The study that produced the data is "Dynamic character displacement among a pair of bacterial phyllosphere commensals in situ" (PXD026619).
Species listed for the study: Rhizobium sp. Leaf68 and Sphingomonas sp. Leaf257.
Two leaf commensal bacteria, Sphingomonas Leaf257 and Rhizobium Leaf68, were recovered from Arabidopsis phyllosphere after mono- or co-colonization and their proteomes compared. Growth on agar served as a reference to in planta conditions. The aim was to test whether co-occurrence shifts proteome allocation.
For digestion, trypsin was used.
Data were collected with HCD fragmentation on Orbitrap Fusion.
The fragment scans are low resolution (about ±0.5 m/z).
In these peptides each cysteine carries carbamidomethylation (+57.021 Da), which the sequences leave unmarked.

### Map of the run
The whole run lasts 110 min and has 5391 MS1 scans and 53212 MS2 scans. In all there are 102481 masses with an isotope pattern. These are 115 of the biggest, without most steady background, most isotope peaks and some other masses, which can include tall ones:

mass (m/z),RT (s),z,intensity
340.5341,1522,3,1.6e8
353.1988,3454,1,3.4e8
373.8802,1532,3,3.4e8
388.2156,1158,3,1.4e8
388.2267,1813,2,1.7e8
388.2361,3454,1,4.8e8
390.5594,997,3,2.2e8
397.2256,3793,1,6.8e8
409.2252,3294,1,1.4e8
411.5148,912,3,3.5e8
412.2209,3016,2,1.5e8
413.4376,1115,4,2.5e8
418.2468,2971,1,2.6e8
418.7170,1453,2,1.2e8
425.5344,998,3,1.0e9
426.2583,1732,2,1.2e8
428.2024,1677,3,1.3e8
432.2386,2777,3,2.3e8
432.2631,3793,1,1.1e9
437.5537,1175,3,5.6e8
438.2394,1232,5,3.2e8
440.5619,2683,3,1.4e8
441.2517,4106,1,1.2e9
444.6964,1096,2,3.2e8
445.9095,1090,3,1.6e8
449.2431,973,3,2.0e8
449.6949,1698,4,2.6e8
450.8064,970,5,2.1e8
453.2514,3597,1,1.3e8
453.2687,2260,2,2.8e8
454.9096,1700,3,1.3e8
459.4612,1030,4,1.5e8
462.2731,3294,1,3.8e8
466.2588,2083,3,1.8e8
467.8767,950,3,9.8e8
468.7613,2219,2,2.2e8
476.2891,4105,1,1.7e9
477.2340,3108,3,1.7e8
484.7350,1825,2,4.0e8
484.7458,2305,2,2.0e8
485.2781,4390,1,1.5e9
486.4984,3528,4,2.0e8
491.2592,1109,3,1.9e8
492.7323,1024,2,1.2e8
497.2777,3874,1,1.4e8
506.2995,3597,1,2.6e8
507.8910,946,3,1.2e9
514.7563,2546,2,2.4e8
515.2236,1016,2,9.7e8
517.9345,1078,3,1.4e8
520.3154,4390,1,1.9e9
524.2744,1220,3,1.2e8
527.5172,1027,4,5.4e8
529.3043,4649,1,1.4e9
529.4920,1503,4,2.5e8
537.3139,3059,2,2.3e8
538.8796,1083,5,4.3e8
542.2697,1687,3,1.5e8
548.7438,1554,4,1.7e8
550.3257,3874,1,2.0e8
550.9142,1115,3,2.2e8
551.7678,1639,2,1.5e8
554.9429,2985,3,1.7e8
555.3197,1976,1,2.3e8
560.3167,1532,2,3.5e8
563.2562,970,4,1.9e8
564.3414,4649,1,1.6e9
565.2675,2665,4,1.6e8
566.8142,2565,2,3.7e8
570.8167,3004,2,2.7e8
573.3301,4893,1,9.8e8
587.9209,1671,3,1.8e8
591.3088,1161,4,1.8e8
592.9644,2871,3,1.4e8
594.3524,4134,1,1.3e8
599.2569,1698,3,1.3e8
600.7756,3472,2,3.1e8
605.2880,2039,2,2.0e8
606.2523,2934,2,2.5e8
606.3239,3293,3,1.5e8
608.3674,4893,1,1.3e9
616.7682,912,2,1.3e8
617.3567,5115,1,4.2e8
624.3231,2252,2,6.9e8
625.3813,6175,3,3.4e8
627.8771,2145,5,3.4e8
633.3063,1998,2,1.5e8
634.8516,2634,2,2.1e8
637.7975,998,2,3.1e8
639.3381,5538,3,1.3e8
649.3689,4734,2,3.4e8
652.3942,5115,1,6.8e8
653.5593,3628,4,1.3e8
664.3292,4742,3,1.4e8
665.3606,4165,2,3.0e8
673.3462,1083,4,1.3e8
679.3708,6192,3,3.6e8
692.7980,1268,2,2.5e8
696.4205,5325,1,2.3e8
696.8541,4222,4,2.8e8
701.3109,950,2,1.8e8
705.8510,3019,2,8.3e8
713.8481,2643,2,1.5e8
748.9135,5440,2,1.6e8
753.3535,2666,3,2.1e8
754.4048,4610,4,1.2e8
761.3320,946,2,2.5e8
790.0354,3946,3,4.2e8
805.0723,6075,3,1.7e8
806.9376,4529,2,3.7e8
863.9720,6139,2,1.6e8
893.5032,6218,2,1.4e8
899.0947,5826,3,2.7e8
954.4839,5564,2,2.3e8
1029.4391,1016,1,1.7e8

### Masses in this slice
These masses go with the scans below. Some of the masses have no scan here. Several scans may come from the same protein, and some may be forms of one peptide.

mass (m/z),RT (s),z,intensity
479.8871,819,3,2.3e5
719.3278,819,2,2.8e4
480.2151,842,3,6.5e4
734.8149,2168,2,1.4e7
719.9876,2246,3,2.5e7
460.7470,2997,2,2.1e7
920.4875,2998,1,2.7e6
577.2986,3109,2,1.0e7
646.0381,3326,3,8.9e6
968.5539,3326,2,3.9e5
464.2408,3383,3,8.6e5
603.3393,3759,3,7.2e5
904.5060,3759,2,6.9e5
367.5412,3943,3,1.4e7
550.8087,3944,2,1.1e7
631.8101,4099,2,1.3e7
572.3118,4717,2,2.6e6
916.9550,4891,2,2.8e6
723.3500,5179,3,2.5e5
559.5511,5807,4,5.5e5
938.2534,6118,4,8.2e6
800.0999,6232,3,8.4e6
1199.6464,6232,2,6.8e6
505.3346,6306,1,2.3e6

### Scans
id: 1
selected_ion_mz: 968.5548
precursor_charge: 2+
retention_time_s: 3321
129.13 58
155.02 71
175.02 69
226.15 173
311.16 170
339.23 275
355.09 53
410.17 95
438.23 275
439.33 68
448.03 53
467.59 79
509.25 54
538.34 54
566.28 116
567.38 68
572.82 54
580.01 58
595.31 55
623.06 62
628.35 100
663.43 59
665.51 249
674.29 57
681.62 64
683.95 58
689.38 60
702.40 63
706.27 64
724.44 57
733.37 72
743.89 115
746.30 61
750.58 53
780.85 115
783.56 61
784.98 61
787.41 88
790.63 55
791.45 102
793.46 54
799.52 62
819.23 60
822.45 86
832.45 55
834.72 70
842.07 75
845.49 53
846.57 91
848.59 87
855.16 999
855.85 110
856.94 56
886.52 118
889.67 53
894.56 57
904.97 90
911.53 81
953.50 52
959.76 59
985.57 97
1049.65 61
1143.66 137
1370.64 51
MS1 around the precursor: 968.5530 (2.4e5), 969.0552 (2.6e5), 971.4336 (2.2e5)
Top hit: KVPGAIVGAGTVVNEQQLR [99%]
Source protein: 2-dehydro-3-deoxy-phosphogluconate aldolase (eda, A0ABU5LP26, Sphingomonas sanguinis)
Assignments: 855.16 y17^2+ | 665.51 b7 | 1143.66 y10 | 886.52 y7 | 566.28 b6 | 985.57 y8 | 904.97 y18^2+ | 787.41 y6 | 822.45 a10 | 175.02 y1 | 959.76 precursor-H2O^2+ | 832.45 b10-H2O | 793.46 b9 | 538.34 a6

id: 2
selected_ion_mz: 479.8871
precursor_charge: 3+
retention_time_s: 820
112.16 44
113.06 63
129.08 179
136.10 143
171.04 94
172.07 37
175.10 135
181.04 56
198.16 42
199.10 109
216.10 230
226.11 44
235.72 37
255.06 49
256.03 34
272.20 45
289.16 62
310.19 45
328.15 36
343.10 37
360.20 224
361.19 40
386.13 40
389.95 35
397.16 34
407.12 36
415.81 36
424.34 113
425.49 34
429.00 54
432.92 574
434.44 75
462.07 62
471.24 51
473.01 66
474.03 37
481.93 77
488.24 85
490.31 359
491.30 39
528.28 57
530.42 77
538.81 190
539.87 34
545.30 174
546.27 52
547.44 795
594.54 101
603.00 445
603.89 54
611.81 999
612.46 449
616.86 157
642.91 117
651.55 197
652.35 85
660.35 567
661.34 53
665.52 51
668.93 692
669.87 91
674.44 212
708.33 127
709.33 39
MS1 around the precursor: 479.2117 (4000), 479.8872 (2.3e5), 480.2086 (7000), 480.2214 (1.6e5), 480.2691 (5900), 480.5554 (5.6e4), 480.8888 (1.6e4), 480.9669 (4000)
Top hit: TNENDRYGQANR [99%]
Source protein: DUF2171 domain-containing protein (N4G62_07690, A0ABU5LPN5, Sphingomonas sanguinis)
Assignments: 611.81 y10^2+ | 547.44 y9^2+ | 668.93 y11^2+ | 432.92 y7^2+ | 490.31 y8^2+ | 216.10 b2 | 360.20 y3 | 545.30 y5 | 136.10 imm(Y) | 175.10 y1 | 708.33 y6 | 199.10 b2-NH3 | 488.24 y4 | 289.16 y2 | 528.28 y5-NH3 | 546.27 y5 isotope | 471.24 y4-NH3 | 361.19 y3 isotope | 709.33 y6 isotope | 328.15 b3-NH3

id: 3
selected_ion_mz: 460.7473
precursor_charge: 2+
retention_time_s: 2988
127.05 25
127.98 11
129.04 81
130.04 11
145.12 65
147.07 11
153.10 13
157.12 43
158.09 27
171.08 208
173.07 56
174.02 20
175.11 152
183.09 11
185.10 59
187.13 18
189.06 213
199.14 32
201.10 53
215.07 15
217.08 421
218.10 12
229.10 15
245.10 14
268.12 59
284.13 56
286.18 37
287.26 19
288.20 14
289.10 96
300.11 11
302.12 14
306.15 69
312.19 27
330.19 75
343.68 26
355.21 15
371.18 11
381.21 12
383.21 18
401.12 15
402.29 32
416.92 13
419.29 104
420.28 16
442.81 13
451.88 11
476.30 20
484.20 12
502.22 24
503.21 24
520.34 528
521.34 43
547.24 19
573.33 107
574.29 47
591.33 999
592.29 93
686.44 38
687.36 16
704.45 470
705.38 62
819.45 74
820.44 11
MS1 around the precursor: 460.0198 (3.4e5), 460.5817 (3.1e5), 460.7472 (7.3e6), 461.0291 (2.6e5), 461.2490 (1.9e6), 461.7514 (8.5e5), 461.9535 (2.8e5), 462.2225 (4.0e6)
Top hit: TDIATIMR [99%]
Source protein: 2-dehydro-3-deoxy-phosphogluconate aldolase (eda, A0ABU5LP26, Sphingomonas sanguinis)
Assignments: 591.33 y5 | 520.34 y4 | 704.45 y6 | 217.08 b2 | 189.06 a2 | 175.11 y1 | 573.33 y5-H2O | 419.29 y3 | 289.10 y2-NH3 | 592.29 y5 isotope | 330.19 b3 | 819.45 y7 | 306.15 y2 | 705.38 y6 isotope | 157.12 y1-H2O | 521.34 y4 isotope | 686.44 y6-H2O | 402.29 y3-NH3 | 199.14 b2-H2O | 312.19 b3-H2O | 502.22 b5 | 420.28 y3 isotope | 820.44 y7 isotope

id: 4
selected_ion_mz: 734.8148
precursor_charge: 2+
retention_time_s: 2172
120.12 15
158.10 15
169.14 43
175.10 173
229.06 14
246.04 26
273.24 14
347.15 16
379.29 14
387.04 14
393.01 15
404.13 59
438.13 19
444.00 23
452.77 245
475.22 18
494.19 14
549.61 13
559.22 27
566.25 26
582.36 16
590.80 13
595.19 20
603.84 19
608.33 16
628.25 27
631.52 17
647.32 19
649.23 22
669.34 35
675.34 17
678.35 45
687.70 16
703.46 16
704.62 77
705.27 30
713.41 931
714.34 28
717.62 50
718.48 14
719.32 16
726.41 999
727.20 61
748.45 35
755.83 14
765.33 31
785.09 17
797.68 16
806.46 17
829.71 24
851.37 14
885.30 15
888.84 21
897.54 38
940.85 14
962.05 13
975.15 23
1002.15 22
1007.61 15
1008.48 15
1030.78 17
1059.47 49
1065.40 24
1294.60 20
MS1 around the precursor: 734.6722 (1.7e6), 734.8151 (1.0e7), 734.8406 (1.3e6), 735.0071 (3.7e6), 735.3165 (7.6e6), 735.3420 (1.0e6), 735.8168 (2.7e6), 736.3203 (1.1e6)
Top hit: (carb)-AMFGDRTNENDR [85%]
Source protein: DUF2171 domain-containing protein (N4G62_07690, A0ABU5LPN5, Sphingomonas sanguinis)
Assignments: 452.77 y7^2+ | 175.10 y1 | 404.13 y3 | 1059.47 y9-NH3 | 246.04 b2 | 1065.40 b9

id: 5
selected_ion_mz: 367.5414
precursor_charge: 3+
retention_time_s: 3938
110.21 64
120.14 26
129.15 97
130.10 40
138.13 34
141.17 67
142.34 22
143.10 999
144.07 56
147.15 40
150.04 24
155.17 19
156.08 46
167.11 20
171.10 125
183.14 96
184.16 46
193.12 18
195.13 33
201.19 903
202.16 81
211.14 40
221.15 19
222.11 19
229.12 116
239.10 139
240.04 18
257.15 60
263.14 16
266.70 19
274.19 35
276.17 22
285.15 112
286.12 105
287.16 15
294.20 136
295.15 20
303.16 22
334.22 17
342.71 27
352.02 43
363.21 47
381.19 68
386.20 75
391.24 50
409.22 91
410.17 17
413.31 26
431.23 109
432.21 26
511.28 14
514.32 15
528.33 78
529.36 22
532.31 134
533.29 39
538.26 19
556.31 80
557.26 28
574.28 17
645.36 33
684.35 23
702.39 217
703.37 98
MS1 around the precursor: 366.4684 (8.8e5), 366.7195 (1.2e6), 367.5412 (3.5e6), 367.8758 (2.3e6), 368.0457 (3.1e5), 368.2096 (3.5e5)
Top hit: GLDLGLTHFK [99%]
Source protein: 2-dehydro-3-deoxy-phosphogluconate aldolase (eda, A0ABU5LP26, Sphingomonas sanguinis)
Assignments: 143.10 a2 | 702.39 y6 | 294.20 y2 | 532.31 y4 | 171.10 b2 | 229.12 b5^2+ or y6-H2O^3+ | 285.15 b6^2+ | 431.23 y3 | 703.37 y6 isotope | 129.15 y1-H2O | 381.19 b4-H2O | 110.21 imm(H) | 147.15 y1 | 533.29 y4 isotope | 645.36 y5 | 120.14 imm(F) | 432.21 y3 isotope | 684.35 y6-H2O

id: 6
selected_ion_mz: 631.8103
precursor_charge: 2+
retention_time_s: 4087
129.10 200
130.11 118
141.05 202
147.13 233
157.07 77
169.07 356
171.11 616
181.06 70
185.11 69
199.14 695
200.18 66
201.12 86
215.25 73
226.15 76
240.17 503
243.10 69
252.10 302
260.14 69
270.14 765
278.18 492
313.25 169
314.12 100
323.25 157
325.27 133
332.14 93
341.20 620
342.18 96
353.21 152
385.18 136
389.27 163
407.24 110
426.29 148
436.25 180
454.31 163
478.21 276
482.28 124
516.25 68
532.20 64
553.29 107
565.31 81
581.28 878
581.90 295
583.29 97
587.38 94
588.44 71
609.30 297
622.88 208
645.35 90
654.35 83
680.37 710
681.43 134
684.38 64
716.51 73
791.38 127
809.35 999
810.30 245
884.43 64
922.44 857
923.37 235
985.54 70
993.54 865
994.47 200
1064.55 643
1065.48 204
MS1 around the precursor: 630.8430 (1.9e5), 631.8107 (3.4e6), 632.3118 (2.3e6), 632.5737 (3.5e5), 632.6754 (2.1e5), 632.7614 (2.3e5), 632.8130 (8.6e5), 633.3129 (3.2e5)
Top hit: TPAALEAMAEMK [99%]
Source protein: 2-dehydro-3-deoxy-phosphogluconate aldolase (eda, A0ABU5LP26, Sphingomonas sanguinis)
Assignments: 809.35 y7 | 581.28 y11^2+ | 993.54 y9 | 922.44 y8 | 270.14 b3 | 680.37 y6 | 199.14 b2 | 1064.55 y10 | 341.20 b4 | 171.11 a2 | 278.18 y2 | 252.10 b3-H2O | 609.30 y5 | 478.21 y4 | 810.30 y7 isotope | 923.37 y8 isotope | 147.13 y1 | 622.88 precursor-H2O^2+ | 1065.48 y10 isotope | 129.10 y1-H2O | 994.47 y9 isotope | 436.25 b5-H2O | 313.25 a4 | 389.27 y3-H2O | 454.31 b5 | 323.25 b4-H2O | 426.29 a5 | 681.43 y6 isotope | 791.38 y7-H2O | 407.24 y3 | 583.29 b6 | 654.35 b7 | 565.31 b6-H2O | 985.54 b10 | 181.06 b2-H2O | 260.14 y2-H2O

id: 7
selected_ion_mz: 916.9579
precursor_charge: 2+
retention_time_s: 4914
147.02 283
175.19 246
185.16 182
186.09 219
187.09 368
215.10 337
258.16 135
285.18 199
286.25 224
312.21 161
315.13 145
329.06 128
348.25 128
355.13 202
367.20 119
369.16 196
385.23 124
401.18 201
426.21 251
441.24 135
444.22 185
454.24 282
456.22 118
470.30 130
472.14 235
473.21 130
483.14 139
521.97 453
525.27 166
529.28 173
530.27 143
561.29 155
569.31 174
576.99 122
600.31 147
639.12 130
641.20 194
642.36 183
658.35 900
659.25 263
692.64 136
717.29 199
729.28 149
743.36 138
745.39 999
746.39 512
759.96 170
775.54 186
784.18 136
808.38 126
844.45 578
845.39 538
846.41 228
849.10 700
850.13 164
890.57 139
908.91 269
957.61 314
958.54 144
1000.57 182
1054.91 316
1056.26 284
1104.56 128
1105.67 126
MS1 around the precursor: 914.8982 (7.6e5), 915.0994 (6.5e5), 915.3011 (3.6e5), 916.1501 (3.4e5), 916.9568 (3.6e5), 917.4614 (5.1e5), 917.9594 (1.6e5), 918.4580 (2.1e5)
Top hit: DVADAGAEFIVSPGLTDR [99%]
Source protein: 2-dehydro-3-deoxy-phosphogluconate aldolase (eda, A0ABU5LP26, Sphingomonas sanguinis)
Assignments: 745.39 y7 | 658.35 y6 | 844.45 y8 | 746.39 y7 isotope | 187.09 a2 | 215.10 b2 | 957.61 y9 | 454.24 b5-H2O | 659.25 y6 isotope | 175.19 y1 | 472.14 b5 | 286.25 b3 | 401.18 b4 | 444.22 a5 | 529.28 b6 | 561.29 y5 | 729.28 b8 | 600.31 b7 | 958.54 y9 isotope | 258.16 a3 | 1104.56 y10

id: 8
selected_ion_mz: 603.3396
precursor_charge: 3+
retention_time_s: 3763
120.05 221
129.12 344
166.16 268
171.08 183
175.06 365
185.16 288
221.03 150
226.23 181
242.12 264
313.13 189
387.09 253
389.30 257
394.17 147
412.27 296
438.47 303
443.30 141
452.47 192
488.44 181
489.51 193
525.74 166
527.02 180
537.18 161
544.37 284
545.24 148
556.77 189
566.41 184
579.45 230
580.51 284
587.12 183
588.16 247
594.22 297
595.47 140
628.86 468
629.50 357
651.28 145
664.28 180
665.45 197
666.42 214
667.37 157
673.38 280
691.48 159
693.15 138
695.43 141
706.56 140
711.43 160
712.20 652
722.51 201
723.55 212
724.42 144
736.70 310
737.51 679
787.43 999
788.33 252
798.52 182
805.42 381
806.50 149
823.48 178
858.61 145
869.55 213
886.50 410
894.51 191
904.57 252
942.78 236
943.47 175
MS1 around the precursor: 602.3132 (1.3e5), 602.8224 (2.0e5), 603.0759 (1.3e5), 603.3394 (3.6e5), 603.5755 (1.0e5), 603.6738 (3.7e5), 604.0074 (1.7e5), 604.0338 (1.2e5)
Against scan 1, this peptide measures about 128.10 Da lighter. The peaks in common include scan 1's y1, y6 and y7. Shifted by that mass: scan 1's b9 to 665.45 (b8 here).
Top hit: VPGAIVGAGTVVNEQQLR [99%]
Source protein: 2-dehydro-3-deoxy-phosphogluconate aldolase (eda, A0ABU5LP26, Sphingomonas sanguinis)
Assignments: 787.43 y6 | 886.50 y7 | 175.06 y1 | 412.27 b10^2+ | 544.37 y4 | 673.38 y5 | 904.57 b11-H2O | 788.33 y6 isotope | 722.51 b9 | 665.45 b8 | 566.41 a7 | 226.23 a3 | 823.48 b10

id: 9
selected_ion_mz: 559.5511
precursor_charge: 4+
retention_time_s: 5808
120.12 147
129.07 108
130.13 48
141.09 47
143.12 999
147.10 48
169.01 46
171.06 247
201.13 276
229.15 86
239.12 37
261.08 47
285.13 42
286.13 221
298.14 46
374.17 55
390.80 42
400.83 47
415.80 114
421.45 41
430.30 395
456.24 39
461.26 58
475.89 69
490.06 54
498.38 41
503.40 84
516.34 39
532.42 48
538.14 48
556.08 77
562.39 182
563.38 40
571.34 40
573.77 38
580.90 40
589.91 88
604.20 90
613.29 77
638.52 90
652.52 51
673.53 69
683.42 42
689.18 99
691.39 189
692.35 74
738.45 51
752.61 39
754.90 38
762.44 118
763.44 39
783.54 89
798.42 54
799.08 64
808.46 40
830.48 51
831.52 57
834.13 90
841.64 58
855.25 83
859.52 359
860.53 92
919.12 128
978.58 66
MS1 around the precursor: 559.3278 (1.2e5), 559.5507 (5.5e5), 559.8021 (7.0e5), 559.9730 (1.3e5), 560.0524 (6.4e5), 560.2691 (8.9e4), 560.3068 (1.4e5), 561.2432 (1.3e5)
Top hit: GLDLGLTHFKFFPAETSGGLK [99%]
Source protein: 2-dehydro-3-deoxy-phosphogluconate aldolase (eda, A0ABU5LP26, Sphingomonas sanguinis)
Assignments: 143.12 a2 | 430.30 y9^2+ | 859.52 y9 | 171.06 b2 | 286.13 b3 | 691.39 y7 | 562.39 y6 | 120.12 imm(F) | 919.12 y17^2+ | 762.44 y8 | 129.07 y1-H2O | 689.18 b12^2+ or y19^3+ | 860.53 y9 isotope | 834.13 y15^2+ | 783.54 y14^2+ | 692.35 y7 isotope | 461.26 y5 | 147.10 y1 | 563.38 y6 isotope | 763.44 y8 isotope | 456.24 b5

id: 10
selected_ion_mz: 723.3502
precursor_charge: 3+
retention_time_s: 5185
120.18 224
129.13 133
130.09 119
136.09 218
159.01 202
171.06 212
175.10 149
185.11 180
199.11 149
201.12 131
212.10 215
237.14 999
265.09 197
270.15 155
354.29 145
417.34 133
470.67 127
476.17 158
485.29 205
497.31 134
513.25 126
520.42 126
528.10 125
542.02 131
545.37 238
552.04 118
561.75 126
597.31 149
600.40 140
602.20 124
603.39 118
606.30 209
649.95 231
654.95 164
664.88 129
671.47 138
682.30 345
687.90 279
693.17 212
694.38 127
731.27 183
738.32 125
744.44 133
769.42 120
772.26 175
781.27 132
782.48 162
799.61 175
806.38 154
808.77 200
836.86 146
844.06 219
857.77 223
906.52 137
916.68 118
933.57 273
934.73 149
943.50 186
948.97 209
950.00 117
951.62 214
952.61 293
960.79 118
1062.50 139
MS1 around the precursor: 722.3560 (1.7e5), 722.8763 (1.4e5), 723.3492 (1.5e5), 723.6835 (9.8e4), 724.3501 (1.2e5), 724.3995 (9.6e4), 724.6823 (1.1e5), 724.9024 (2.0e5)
Top hit: TYSAEELYEMGLVHGLAER [99%]
Source protein: Crotonase/enoyl-CoA hydratase family protein (N4G62_08960, A0ABU5LQG0, Sphingomonas sanguinis)
Assignments: 237.14 a2 | 682.30 y6 | 952.61 y17^2+ | 687.90 y12^2+ | 545.37 y5 | 136.09 imm(Y) | 951.62 y9 | 265.09 b2 | 175.10 y1 | 781.27 y7 | 542.02 y10^2+

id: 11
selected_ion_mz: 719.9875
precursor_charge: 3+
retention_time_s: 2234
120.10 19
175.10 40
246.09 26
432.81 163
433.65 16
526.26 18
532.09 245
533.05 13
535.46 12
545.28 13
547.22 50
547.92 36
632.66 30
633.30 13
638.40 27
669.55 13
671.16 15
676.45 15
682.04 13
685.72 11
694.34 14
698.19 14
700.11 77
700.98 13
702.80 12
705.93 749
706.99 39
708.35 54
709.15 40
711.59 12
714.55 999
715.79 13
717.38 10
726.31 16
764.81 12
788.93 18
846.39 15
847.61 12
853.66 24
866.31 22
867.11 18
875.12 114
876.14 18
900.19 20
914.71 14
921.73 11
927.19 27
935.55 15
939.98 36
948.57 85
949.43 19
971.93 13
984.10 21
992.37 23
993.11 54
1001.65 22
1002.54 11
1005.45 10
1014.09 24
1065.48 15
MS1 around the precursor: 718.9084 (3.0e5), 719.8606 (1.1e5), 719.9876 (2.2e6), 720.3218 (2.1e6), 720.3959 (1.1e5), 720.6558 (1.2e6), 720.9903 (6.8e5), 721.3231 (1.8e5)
Top hit: (carb)-AMFGDRTNENDRYGQANR [35%]
Source protein: DUF2171 domain-containing protein (N4G62_07690, A0ABU5LPN5, Sphingomonas sanguinis), if the peptide is right
Assignments: 532.09 y13^3+ | 432.81 y7^2+ | 708.35 y6 | 175.10 y1 | 638.40 y16^3+ | 246.09 b2 | 992.37 b17^2+

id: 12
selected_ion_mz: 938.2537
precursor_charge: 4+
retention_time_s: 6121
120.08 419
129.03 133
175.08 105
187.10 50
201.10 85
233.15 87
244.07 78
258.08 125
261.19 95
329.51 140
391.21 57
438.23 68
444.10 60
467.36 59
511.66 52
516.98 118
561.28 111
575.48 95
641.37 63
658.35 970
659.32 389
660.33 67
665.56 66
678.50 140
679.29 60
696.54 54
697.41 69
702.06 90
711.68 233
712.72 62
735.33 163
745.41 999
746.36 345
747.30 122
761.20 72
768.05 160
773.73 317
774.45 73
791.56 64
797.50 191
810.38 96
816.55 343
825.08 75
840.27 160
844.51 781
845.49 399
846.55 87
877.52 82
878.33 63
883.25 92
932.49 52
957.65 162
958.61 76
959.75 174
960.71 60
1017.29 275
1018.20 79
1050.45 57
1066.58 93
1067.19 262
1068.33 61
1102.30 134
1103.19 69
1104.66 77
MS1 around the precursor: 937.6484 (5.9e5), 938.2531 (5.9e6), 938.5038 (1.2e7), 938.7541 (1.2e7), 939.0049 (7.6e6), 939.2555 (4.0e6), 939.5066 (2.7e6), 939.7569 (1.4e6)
Compared with scan 7, this peptide measures about 1917.08 Da heavier. Shared peaks include scan 7's y1, y5, y6, y7, y8, y9 and y10.
Top hit: KVPGAIVGAGTVVNEQQLRDVADAGAEFIVSPGLTDR [99%]
Source protein: 2-dehydro-3-deoxy-phosphogluconate aldolase (eda, A0ABU5LP26, Sphingomonas sanguinis)
Assignments: 745.41 y7 | 658.35 y6 | 844.51 y8 | 120.08 imm(F) | 845.49 y8 isotope | 659.32 y6 isotope | 746.36 y7 isotope | 816.55 b25^3+ | 773.73 b23^3+ | 1017.29 b20^2+ | 711.68 b21^3+ | 797.50 b24^3+ | 959.75 b19^2+ | 735.33 b22^3+ | 957.65 y9 | 678.50 b20^3+ | 1102.30 b22^2+ | 561.28 y5 | 175.08 y1 | 575.48 b13^2+ | 1066.58 b21^2+ | 1104.66 y10 | 958.61 y9 isotope | 825.08 b17^2+ | 774.45 y15^2+ | 761.20 b16^2+ | 665.56 b7 | 641.37 y6-NH3 | 391.21 y3

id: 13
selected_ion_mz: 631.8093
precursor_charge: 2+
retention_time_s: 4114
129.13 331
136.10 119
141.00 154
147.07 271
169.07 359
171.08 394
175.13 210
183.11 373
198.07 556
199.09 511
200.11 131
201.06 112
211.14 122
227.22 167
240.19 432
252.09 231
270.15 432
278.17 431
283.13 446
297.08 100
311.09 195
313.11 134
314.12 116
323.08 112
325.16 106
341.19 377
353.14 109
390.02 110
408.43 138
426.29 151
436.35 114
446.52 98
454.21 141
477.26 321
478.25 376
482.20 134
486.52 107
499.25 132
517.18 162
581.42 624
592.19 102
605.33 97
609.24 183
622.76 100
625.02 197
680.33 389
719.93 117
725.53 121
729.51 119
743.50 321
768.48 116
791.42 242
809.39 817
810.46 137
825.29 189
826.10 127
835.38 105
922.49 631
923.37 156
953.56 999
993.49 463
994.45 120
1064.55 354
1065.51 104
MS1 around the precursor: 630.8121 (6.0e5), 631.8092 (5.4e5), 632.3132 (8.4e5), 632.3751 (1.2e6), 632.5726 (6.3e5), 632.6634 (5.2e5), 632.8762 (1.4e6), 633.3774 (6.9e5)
The same precursor as scan 6 and at about the same time. Recurring here: scan 6's y4, y5, y6, y7, y8, y9, y10 and y11^2+.
Top hit: TPAALEAMAEMK [99%]
Source protein: 2-dehydro-3-deoxy-phosphogluconate aldolase (eda, A0ABU5LP26, Sphingomonas sanguinis)
Assignments: 809.39 y7 | 922.49 y8 | 581.42 y11^2+ | 993.49 y9 | 270.15 b3 | 278.17 y2 | 171.08 a2 | 680.33 y6 | 341.19 b4 | 478.25 y4 | 1064.55 y10 | 129.13 y1-H2O | 147.07 y1 | 252.09 b3-H2O | 609.24 y5 | 923.37 y8 isotope | 426.29 a5 | 454.21 b5 | 810.46 y7 isotope | 313.11 a4 | 994.45 y9 isotope | 436.35 b5-H2O | 1065.51 y10 isotope | 622.76 precursor-H2O^2+

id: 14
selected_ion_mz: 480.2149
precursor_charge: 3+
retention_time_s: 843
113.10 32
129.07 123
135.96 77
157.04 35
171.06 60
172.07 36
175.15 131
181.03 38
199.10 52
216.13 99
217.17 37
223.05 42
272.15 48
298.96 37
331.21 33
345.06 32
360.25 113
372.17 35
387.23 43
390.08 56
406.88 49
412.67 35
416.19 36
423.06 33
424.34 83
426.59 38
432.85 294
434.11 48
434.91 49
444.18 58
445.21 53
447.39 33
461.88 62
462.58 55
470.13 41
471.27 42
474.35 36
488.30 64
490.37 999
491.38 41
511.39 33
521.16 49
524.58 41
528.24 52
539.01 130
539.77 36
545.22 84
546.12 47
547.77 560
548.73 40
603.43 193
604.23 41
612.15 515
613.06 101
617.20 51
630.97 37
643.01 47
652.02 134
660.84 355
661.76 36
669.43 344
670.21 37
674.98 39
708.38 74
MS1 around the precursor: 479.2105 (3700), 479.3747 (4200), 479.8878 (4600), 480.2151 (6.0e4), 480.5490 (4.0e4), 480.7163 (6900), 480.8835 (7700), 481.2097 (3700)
Against scan 2, this peptide measures about 0.98 Da heavier. The peaks in common include scan 2's y3, y4, y5, y6, y7^2+, y8^2+, y9^2+ and y10^2+.
Top hit: TNEN(deam)DRYGQANR [90%]
Source protein: DUF2171 domain-containing protein (N4G62_07690, A0ABU5LPN5, Sphingomonas sanguinis)
Assignments: 490.37 y8^2+ | 547.77 y9^2+ | 612.15 y10^2+ | 669.43 y11^2+ | 432.85 y7^2+ | 603.43 y10-H2O^2+ | 175.15 y1 | 539.01 y9-H2O^2+ | 360.25 y3 | 216.13 b2 | 545.22 y5 | 708.38 y6 | 488.30 y4 | 199.10 b2-NH3 | 471.27 y4-NH3

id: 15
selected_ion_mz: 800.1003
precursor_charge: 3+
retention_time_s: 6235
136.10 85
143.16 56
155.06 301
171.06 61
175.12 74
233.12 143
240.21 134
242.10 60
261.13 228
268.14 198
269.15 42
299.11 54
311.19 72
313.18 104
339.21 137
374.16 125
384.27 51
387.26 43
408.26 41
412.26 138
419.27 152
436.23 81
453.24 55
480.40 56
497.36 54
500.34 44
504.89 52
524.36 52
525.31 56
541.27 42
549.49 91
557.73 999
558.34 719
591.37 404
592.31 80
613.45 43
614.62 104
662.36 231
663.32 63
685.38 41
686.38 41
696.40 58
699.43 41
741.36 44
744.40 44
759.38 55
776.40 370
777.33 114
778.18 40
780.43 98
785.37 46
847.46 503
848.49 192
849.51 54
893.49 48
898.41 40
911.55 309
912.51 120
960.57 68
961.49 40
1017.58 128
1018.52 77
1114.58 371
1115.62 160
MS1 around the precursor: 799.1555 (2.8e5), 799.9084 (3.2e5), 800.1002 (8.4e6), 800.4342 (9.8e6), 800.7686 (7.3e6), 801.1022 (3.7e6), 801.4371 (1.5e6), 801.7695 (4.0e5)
Top hit: LGAAVIESGIPYLPGIANAGDIMR [99%]
Source protein: a variant or close relative of 2-dehydro-3-deoxy-phosphogluconate aldolase (eda, A0ABU5LP26, Sphingomonas sanguinis)
Assignments: 557.73 y11^2+ | 847.46 y8 | 591.37 y5 | 1114.58 y11 | 776.40 y7 | 911.55 b10 | 662.36 y6 | 848.49 y8 isotope | 1115.62 y11 isotope | 419.27 y3 | 412.26 b5 | 1017.58 y10 | 912.51 b10 isotope | 777.33 y7 isotope | 313.18 b4 | 614.62 y12^2+ | 780.43 b9-H2O | 136.10 imm(Y) | 592.31 y5 isotope | 1018.52 y10 isotope | 175.12 y1 | 960.57 y9 | 663.32 y6 isotope | 171.06 b2 | 242.10 b3 | 525.31 b6 | 143.16 a2 | 759.38 y7-NH3 | 497.36 a6 | 384.27 a5 | 893.49 b10-H2O | 744.40 y14^2+ | 741.36 b8 | 961.49 y9 isotope

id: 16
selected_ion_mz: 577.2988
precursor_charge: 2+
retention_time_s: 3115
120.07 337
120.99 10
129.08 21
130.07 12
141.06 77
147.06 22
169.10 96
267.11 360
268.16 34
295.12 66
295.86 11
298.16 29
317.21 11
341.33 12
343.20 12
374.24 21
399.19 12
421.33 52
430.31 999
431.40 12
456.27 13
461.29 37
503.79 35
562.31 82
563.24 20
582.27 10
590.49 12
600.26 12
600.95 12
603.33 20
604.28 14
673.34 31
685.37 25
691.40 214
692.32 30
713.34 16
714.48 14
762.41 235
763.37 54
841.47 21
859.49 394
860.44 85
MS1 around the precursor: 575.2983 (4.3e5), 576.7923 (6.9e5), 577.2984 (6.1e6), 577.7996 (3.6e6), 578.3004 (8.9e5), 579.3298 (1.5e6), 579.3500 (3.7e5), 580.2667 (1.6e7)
Compared with scan 9, the neutral mass is about 1081.59 Da lighter. The peaks in common include that scan's y1, y5, y6, y7, y8, y9 and y9^2+.
Top hit: FFPAETSGGLK [99%]
Source protein: 2-dehydro-3-deoxy-phosphogluconate aldolase (eda, A0ABU5LP26, Sphingomonas sanguinis)
Assignments: 430.31 y9^2+ | 859.49 y9 | 267.11 a2 | 762.41 y8 | 691.40 y7 | 860.44 y9 isotope | 562.31 y6 | 295.12 b2 | 421.33 y9-H2O^2+ | 461.29 y5 | 503.79 y10^2+ | 673.34 y7-H2O | 692.32 y7 isotope | 147.06 y1 | 841.47 y9-H2O | 129.08 y1-H2O | 563.24 y6 isotope | 317.21 y3

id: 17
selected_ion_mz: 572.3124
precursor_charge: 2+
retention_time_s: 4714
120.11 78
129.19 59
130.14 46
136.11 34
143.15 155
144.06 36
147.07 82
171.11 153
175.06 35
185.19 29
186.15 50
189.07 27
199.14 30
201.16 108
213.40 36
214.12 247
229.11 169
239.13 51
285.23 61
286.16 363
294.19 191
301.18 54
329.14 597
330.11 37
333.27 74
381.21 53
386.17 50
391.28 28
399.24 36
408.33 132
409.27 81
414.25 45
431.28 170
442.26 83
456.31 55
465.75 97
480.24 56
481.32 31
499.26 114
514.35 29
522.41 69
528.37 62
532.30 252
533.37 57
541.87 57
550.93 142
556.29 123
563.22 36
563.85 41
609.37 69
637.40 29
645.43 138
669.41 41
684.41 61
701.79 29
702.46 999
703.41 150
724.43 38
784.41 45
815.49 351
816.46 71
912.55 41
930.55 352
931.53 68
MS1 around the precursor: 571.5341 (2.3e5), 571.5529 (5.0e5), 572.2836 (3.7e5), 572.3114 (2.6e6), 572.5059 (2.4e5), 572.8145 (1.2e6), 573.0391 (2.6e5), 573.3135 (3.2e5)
Relative to scan 5, this peptide measures about 43.01 Da heavier. Shared peaks include that scan's y1, y2, y3, y4, y5 and y6. Shifted by that mass: that scan's b2 to 214.12.
Top hit: (carb)-GLDLGLTHFK [85%]
Source protein: 2-dehydro-3-deoxy-phosphogluconate aldolase (eda, A0ABU5LP26, Sphingomonas sanguinis)
Assignments: 702.46 y6 | 329.14 b3 | 930.55 y8 | 815.49 y7 | 532.30 y4 | 214.12 b2 | 294.19 y2 | 431.28 y3 | 703.41 y6 isotope | 645.43 y5 | 408.33 y7^2+ | 499.26 b5 | 465.75 y8^2+ | 442.26 b4 | 147.07 y1 | 120.11 imm(F) | 816.46 y7 isotope | 522.41 y9^2+ | 931.53 y8 isotope | 684.41 y6-H2O | 129.19 y1-H2O | 533.37 y4 isotope | 301.18 a3 | 186.15 a2 | 912.55 y8-H2O | 514.35 y4-H2O

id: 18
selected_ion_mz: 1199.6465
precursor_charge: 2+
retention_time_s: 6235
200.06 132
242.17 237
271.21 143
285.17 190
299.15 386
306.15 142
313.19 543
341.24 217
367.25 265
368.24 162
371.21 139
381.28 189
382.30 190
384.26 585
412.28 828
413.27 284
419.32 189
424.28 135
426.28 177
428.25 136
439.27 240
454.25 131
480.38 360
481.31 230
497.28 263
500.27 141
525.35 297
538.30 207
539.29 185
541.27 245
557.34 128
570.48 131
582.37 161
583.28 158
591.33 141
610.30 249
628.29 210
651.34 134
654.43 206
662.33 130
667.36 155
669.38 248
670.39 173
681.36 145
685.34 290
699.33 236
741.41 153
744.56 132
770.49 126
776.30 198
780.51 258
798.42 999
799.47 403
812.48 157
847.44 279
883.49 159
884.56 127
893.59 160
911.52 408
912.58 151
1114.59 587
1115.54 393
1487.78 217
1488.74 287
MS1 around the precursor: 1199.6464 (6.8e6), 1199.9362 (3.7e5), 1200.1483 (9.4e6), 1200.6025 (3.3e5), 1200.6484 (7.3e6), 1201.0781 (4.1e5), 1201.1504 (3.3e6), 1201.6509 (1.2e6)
The same neutral mass as scan 15, in a different charge state and at about the same time. Recurring here: that scan's b10, y3, y5, y6, y7, y8, y11 and y14^2+.
Top hit: LGAAVIESGIPYLPGIANAGDIMR [99%]
Source protein: a variant or close relative of 2-dehydro-3-deoxy-phosphogluconate aldolase (eda, A0ABU5LP26, Sphingomonas sanguinis)
Assignments: 798.42 b9 | 412.28 b5 | 1114.59 y11 | 384.26 a5 | 313.19 b4 | 911.52 b10 | 799.47 b9 isotope | 1115.54 y11 isotope | 525.35 b6 | 413.27 b5 isotope | 847.44 y8 | 497.28 a6 | 780.51 b9-H2O | 242.17 b3 | 1487.78 y14 | 654.43 b7 | 776.30 y7 | 285.17 a4 | 419.32 y3 | 893.59 b10-H2O | 883.49 a10 | 741.41 b8 | 912.58 b10 isotope | 306.15 y2 | 591.33 y5 | 744.56 y14^2+ | 662.33 y6 | 770.49 a9

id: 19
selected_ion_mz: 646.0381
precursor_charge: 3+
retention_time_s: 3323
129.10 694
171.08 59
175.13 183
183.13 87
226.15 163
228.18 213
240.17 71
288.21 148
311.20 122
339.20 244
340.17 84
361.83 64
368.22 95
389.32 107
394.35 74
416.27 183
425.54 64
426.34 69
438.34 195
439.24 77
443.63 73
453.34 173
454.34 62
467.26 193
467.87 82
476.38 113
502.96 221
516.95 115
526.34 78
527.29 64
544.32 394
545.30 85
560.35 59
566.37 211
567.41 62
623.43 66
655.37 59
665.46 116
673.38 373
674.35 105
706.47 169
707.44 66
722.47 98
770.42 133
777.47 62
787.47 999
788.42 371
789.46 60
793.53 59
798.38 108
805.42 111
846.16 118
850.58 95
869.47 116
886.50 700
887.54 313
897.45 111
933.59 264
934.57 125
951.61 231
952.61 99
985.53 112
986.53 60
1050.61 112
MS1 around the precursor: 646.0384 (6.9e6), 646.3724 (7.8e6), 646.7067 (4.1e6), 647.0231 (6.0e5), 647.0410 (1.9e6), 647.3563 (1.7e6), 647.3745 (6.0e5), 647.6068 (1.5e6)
Same neutral mass as scan 1, in a different charge state and at about the same time. The peaks in common include scan 1's b6, b7, b9, y1, y6, y7 and y8.
Top hit: KVPGAIVGAGTVVNEQQLR [99%]
Source protein: 2-dehydro-3-deoxy-phosphogluconate aldolase (eda, A0ABU5LP26, Sphingomonas sanguinis)
Assignments: 787.47 y6 | 886.50 y7 | 544.32 y4 | 673.38 y5 | 788.42 y6 isotope | 887.54 y7 isotope | 933.59 b11-H2O | 951.61 b11 | 228.18 b2 | 566.37 b6 | 467.26 b11-H2O^2+ | 416.27 y3 | 175.13 y1 | 453.34 b5 | 288.21 y2 | 770.42 y6-NH3 | 934.57 b11-H2O isotope | 846.16 y17-H2O^2+ | 665.46 b7 | 869.47 y7-NH3 | 516.95 b12-H2O^2+ | 476.38 b11^2+ | 1050.61 b12 | 985.53 y8 | 674.35 y5 isotope | 952.61 b11 isotope | 722.47 b8 | 850.58 b10 | 545.30 y4 isotope | 394.35 y6^2+ | 623.43 b14-H2O^2+ | 361.83 b8^2+ | 567.41 b6 isotope | 454.34 b5 isotope | 986.53 y8 isotope | 655.37 y5-H2O | 793.53 b9

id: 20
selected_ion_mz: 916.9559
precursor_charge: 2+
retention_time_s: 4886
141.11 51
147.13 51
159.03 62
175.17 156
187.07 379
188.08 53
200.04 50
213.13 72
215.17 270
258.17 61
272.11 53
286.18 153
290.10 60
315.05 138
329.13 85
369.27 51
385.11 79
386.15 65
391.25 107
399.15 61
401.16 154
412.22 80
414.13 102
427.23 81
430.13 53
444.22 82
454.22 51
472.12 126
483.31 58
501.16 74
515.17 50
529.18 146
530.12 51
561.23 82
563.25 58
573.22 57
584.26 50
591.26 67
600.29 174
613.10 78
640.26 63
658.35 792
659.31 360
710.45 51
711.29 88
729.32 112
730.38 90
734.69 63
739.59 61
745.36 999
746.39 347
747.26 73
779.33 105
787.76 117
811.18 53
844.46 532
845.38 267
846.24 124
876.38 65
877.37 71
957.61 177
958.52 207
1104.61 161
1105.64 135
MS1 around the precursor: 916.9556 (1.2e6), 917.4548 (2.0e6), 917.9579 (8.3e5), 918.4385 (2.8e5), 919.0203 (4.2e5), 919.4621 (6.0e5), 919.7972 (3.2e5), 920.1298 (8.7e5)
The same precursor as scan 7 and at about the same time. The peaks in common include scan 7's b8, y1, y5, y6, y7, y8, y9 and y10.
Top hit: DVADAGAEFIVSPGLTDR [99%]
Source protein: 2-dehydro-3-deoxy-phosphogluconate aldolase (eda, A0ABU5LP26, Sphingomonas sanguinis)
Assignments: 745.36 y7 | 658.35 y6 | 844.46 y8 | 187.07 a2 | 659.31 y6 isotope | 746.39 y7 isotope | 215.17 b2 | 845.38 y8 isotope | 957.61 y9 | 600.29 b7 | 1104.61 y10 | 175.17 y1 | 401.16 b4 | 286.18 b3 | 529.18 b6 | 1105.64 y10 isotope | 472.12 b5 | 729.32 b8 | 391.25 y3 | 711.29 b8-H2O | 444.22 a5 | 561.23 y5 | 501.16 a6 | 876.38 b9 | 640.26 y6-H2O | 258.17 a3 | 290.10 y2 | 272.11 y2-H2O | 454.22 b5-H2O | 530.12 b6 isotope

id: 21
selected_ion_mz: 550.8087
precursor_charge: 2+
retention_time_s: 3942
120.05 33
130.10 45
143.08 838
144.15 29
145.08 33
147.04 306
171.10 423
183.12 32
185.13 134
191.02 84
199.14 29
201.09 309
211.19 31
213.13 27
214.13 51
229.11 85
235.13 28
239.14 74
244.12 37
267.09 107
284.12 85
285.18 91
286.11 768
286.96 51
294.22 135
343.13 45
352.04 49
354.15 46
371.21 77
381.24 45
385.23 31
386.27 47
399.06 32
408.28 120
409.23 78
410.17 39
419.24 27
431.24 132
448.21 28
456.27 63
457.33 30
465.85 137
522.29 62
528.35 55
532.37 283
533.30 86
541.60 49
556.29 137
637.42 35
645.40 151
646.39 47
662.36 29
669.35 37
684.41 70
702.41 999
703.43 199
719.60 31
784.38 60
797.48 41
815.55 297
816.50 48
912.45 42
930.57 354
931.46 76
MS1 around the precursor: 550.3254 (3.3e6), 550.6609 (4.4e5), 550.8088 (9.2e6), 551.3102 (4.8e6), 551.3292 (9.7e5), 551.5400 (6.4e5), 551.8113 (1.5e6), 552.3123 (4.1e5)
The same neutral mass as scan 5, at another charge and at about the same time. Recurring here: scan 5's b2, y1, y2, y3, y4, y5 and y6.
Top hit: GLDLGLTHFK [99%]
Source protein: 2-dehydro-3-deoxy-phosphogluconate aldolase (eda, A0ABU5LP26, Sphingomonas sanguinis)
Assignments: 702.41 y6 | 143.08 a2 | 286.11 b3 | 171.10 b2 | 930.57 y8 | 147.04 y1 | 815.55 y7 | 532.37 y4 | 703.43 y6 isotope | 645.40 y5 | 465.85 y8^2+ | 294.22 y2 | 431.24 y3 | 408.28 y7^2+ | 533.30 y4 isotope | 371.21 a4 | 931.46 y8 isotope | 684.41 y6-H2O | 456.27 b5 | 522.29 y9^2+ | 816.50 y7 isotope | 646.39 y5 isotope | 381.24 b4-H2O | 130.10 y1-NH3 | 912.45 y8-H2O | 797.48 y7-H2O | 120.05 imm(F)

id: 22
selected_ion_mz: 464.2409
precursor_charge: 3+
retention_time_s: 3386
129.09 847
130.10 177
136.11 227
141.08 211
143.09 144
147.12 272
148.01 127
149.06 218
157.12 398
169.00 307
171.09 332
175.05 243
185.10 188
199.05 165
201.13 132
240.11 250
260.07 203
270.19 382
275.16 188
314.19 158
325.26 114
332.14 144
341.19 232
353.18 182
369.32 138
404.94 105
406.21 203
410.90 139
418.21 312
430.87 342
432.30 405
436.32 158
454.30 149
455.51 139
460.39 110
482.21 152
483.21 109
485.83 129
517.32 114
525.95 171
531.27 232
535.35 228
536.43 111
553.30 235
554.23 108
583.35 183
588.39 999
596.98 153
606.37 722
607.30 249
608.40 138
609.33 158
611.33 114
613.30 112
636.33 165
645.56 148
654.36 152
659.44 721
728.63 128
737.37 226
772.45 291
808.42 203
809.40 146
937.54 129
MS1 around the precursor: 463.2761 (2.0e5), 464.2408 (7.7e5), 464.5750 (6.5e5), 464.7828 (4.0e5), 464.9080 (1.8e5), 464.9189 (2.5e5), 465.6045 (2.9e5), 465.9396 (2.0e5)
Compared with scan 6, the neutral mass is about 128.09 Da heavier. Shared peaks include scan 6's b2, b3, b4, b5, b6, b7 and y1. Moved by the same mass: that scan's y2 to 406.21 (y3 here), y3 to 535.35 (y4 here), y4 to 606.37 (y5 here), y5 to 737.37 (y6 here), y6 to 808.42 (y7 here).
Top hit: TPAALEAMAEMKK [99%]
Source protein: 2-dehydro-3-deoxy-phosphogluconate aldolase (eda, A0ABU5LP26, Sphingomonas sanguinis)
Assignments: 129.09 y1-H2O | 606.37 y5 | 270.19 b3 | 430.87 y12^3+ | 171.09 a2 | 147.12 y1 | 607.30 y5 isotope | 341.19 b4 | 535.35 y4 | 737.37 y6 | 406.21 y3 | 808.42 y7 | 275.16 y2 | 583.35 b6 | 525.95 y9^2+ | 199.05 b2 | 636.33 b7-H2O or y12-H2O^2+ | 596.98 y11^2+ | 654.36 b7 | 454.30 b5 | 645.56 y12^2+ | 369.32 y6^2+ | 937.54 y8 | 404.94 y7^2+

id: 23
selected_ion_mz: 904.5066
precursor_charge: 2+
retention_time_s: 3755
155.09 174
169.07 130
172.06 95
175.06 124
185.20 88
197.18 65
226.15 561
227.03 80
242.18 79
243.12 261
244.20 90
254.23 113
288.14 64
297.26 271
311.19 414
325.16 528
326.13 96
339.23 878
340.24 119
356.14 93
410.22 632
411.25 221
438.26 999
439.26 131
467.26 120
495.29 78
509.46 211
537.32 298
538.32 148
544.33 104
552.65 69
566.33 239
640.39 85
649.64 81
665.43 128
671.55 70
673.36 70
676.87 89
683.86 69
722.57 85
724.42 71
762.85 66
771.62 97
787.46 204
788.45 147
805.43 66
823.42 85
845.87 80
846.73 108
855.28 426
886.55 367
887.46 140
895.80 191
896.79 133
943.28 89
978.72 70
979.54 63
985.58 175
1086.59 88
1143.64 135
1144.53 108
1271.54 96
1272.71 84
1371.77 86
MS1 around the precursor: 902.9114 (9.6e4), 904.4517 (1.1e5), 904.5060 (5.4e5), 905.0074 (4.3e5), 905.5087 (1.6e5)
Same neutral mass as scan 8, in a different charge state and at about the same time. The peaks in common include that scan's b8, b9, b10, y1, y4, y5, y6 and y7.
Top hit: VPGAIVGAGTVVNEQQLR [99%]
Source protein: 2-dehydro-3-deoxy-phosphogluconate aldolase (eda, A0ABU5LP26, Sphingomonas sanguinis)
Assignments: 438.26 b5 | 410.22 a5 | 226.15 a3 | 325.16 b4 | 855.28 y17^2+ | 886.55 y7 | 537.32 b6 | 297.26 a4 | 566.33 a7 | 509.46 a6 | 787.46 y6 | 895.80 precursor-H2O^2+ | 985.58 y8 | 887.46 y7 isotope | 1143.64 y10 | 439.26 b5 isotope | 169.07 a2 | 665.43 b8 | 175.06 y1 | 254.23 b3 | 1144.53 y10 isotope | 544.33 y4 | 1086.59 y9 | 823.42 b10 | 722.57 b9 | 673.36 y5 | 805.43 b10-H2O | 197.18 b2 | 288.14 y2

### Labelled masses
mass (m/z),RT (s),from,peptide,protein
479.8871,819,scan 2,TNENDRYGQANR,DUF2171 domain-containing protein (A0ABU5LPN5)
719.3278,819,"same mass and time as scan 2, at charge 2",TNENDRYGQANR,DUF2171 domain-containing protein (A0ABU5LPN5)
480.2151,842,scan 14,TNEN(deam)DRYGQANR,DUF2171 domain-containing protein (A0ABU5LPN5)
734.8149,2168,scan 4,(carb)-AMFGDRTNENDR,DUF2171 domain-containing protein (A0ABU5LPN5)
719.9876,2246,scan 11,(carb)-AMFGDRTNENDRYGQANR (only a guess),"DUF2171 domain-containing protein (A0ABU5LPN5), if the peptide is right"
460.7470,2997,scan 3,TDIATIMR,eda
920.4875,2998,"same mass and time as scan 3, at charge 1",TDIATIMR,eda
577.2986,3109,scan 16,FFPAETSGGLK,eda
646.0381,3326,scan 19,KVPGAIVGAGTVVNEQQLR,eda
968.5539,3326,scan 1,KVPGAIVGAGTVVNEQQLR,eda
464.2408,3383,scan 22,TPAALEAMAEMKK,eda
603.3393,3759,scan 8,VPGAIVGAGTVVNEQQLR,eda
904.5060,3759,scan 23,VPGAIVGAGTVVNEQQLR,eda
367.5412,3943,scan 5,GLDLGLTHFK,eda
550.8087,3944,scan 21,GLDLGLTHFK,eda
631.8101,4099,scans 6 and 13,TPAALEAMAEMK,eda
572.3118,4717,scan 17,(carb)-GLDLGLTHFK,eda
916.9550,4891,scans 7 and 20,DVADAGAEFIVSPGLTDR,eda
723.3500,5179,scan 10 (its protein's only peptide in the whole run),TYSAEELYEMGLVHGLAER,Crotonase/enoyl-CoA hydratase family protein (A0ABU5LQG0) (rests on one peptide)
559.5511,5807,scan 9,GLDLGLTHFKFFPAETSGGLK,eda
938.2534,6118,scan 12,KVPGAIVGAGTVVNEQQLRDVADAGAEFIVSPGLTDR,eda
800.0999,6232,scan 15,LGAAVIESGIPYLPGIANAGDIMR,a variant or close relative of eda
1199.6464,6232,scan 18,LGAAVIESGIPYLPGIANAGDIMR,a variant or close relative of eda
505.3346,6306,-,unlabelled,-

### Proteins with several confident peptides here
- Scans 1, 3, 5, 6, 7, 8, 9, 12, 13, 15, 16, 17, 18, 19, 20, 21, 22 and 23: 11 peptides of 2-dehydro-3-deoxy-phosphogluconate aldolase (eda, A0ABU5LP26, Sphingomonas sanguinis) or of its close relatives.
- Scans 2, 4 and 14: 2 peptides of DUF2171 domain-containing protein (N4G62_07690, A0ABU5LPN5, Sphingomonas sanguinis). These scans cover residues 355-372 of its 433 residues. Scan 11 may belong here too.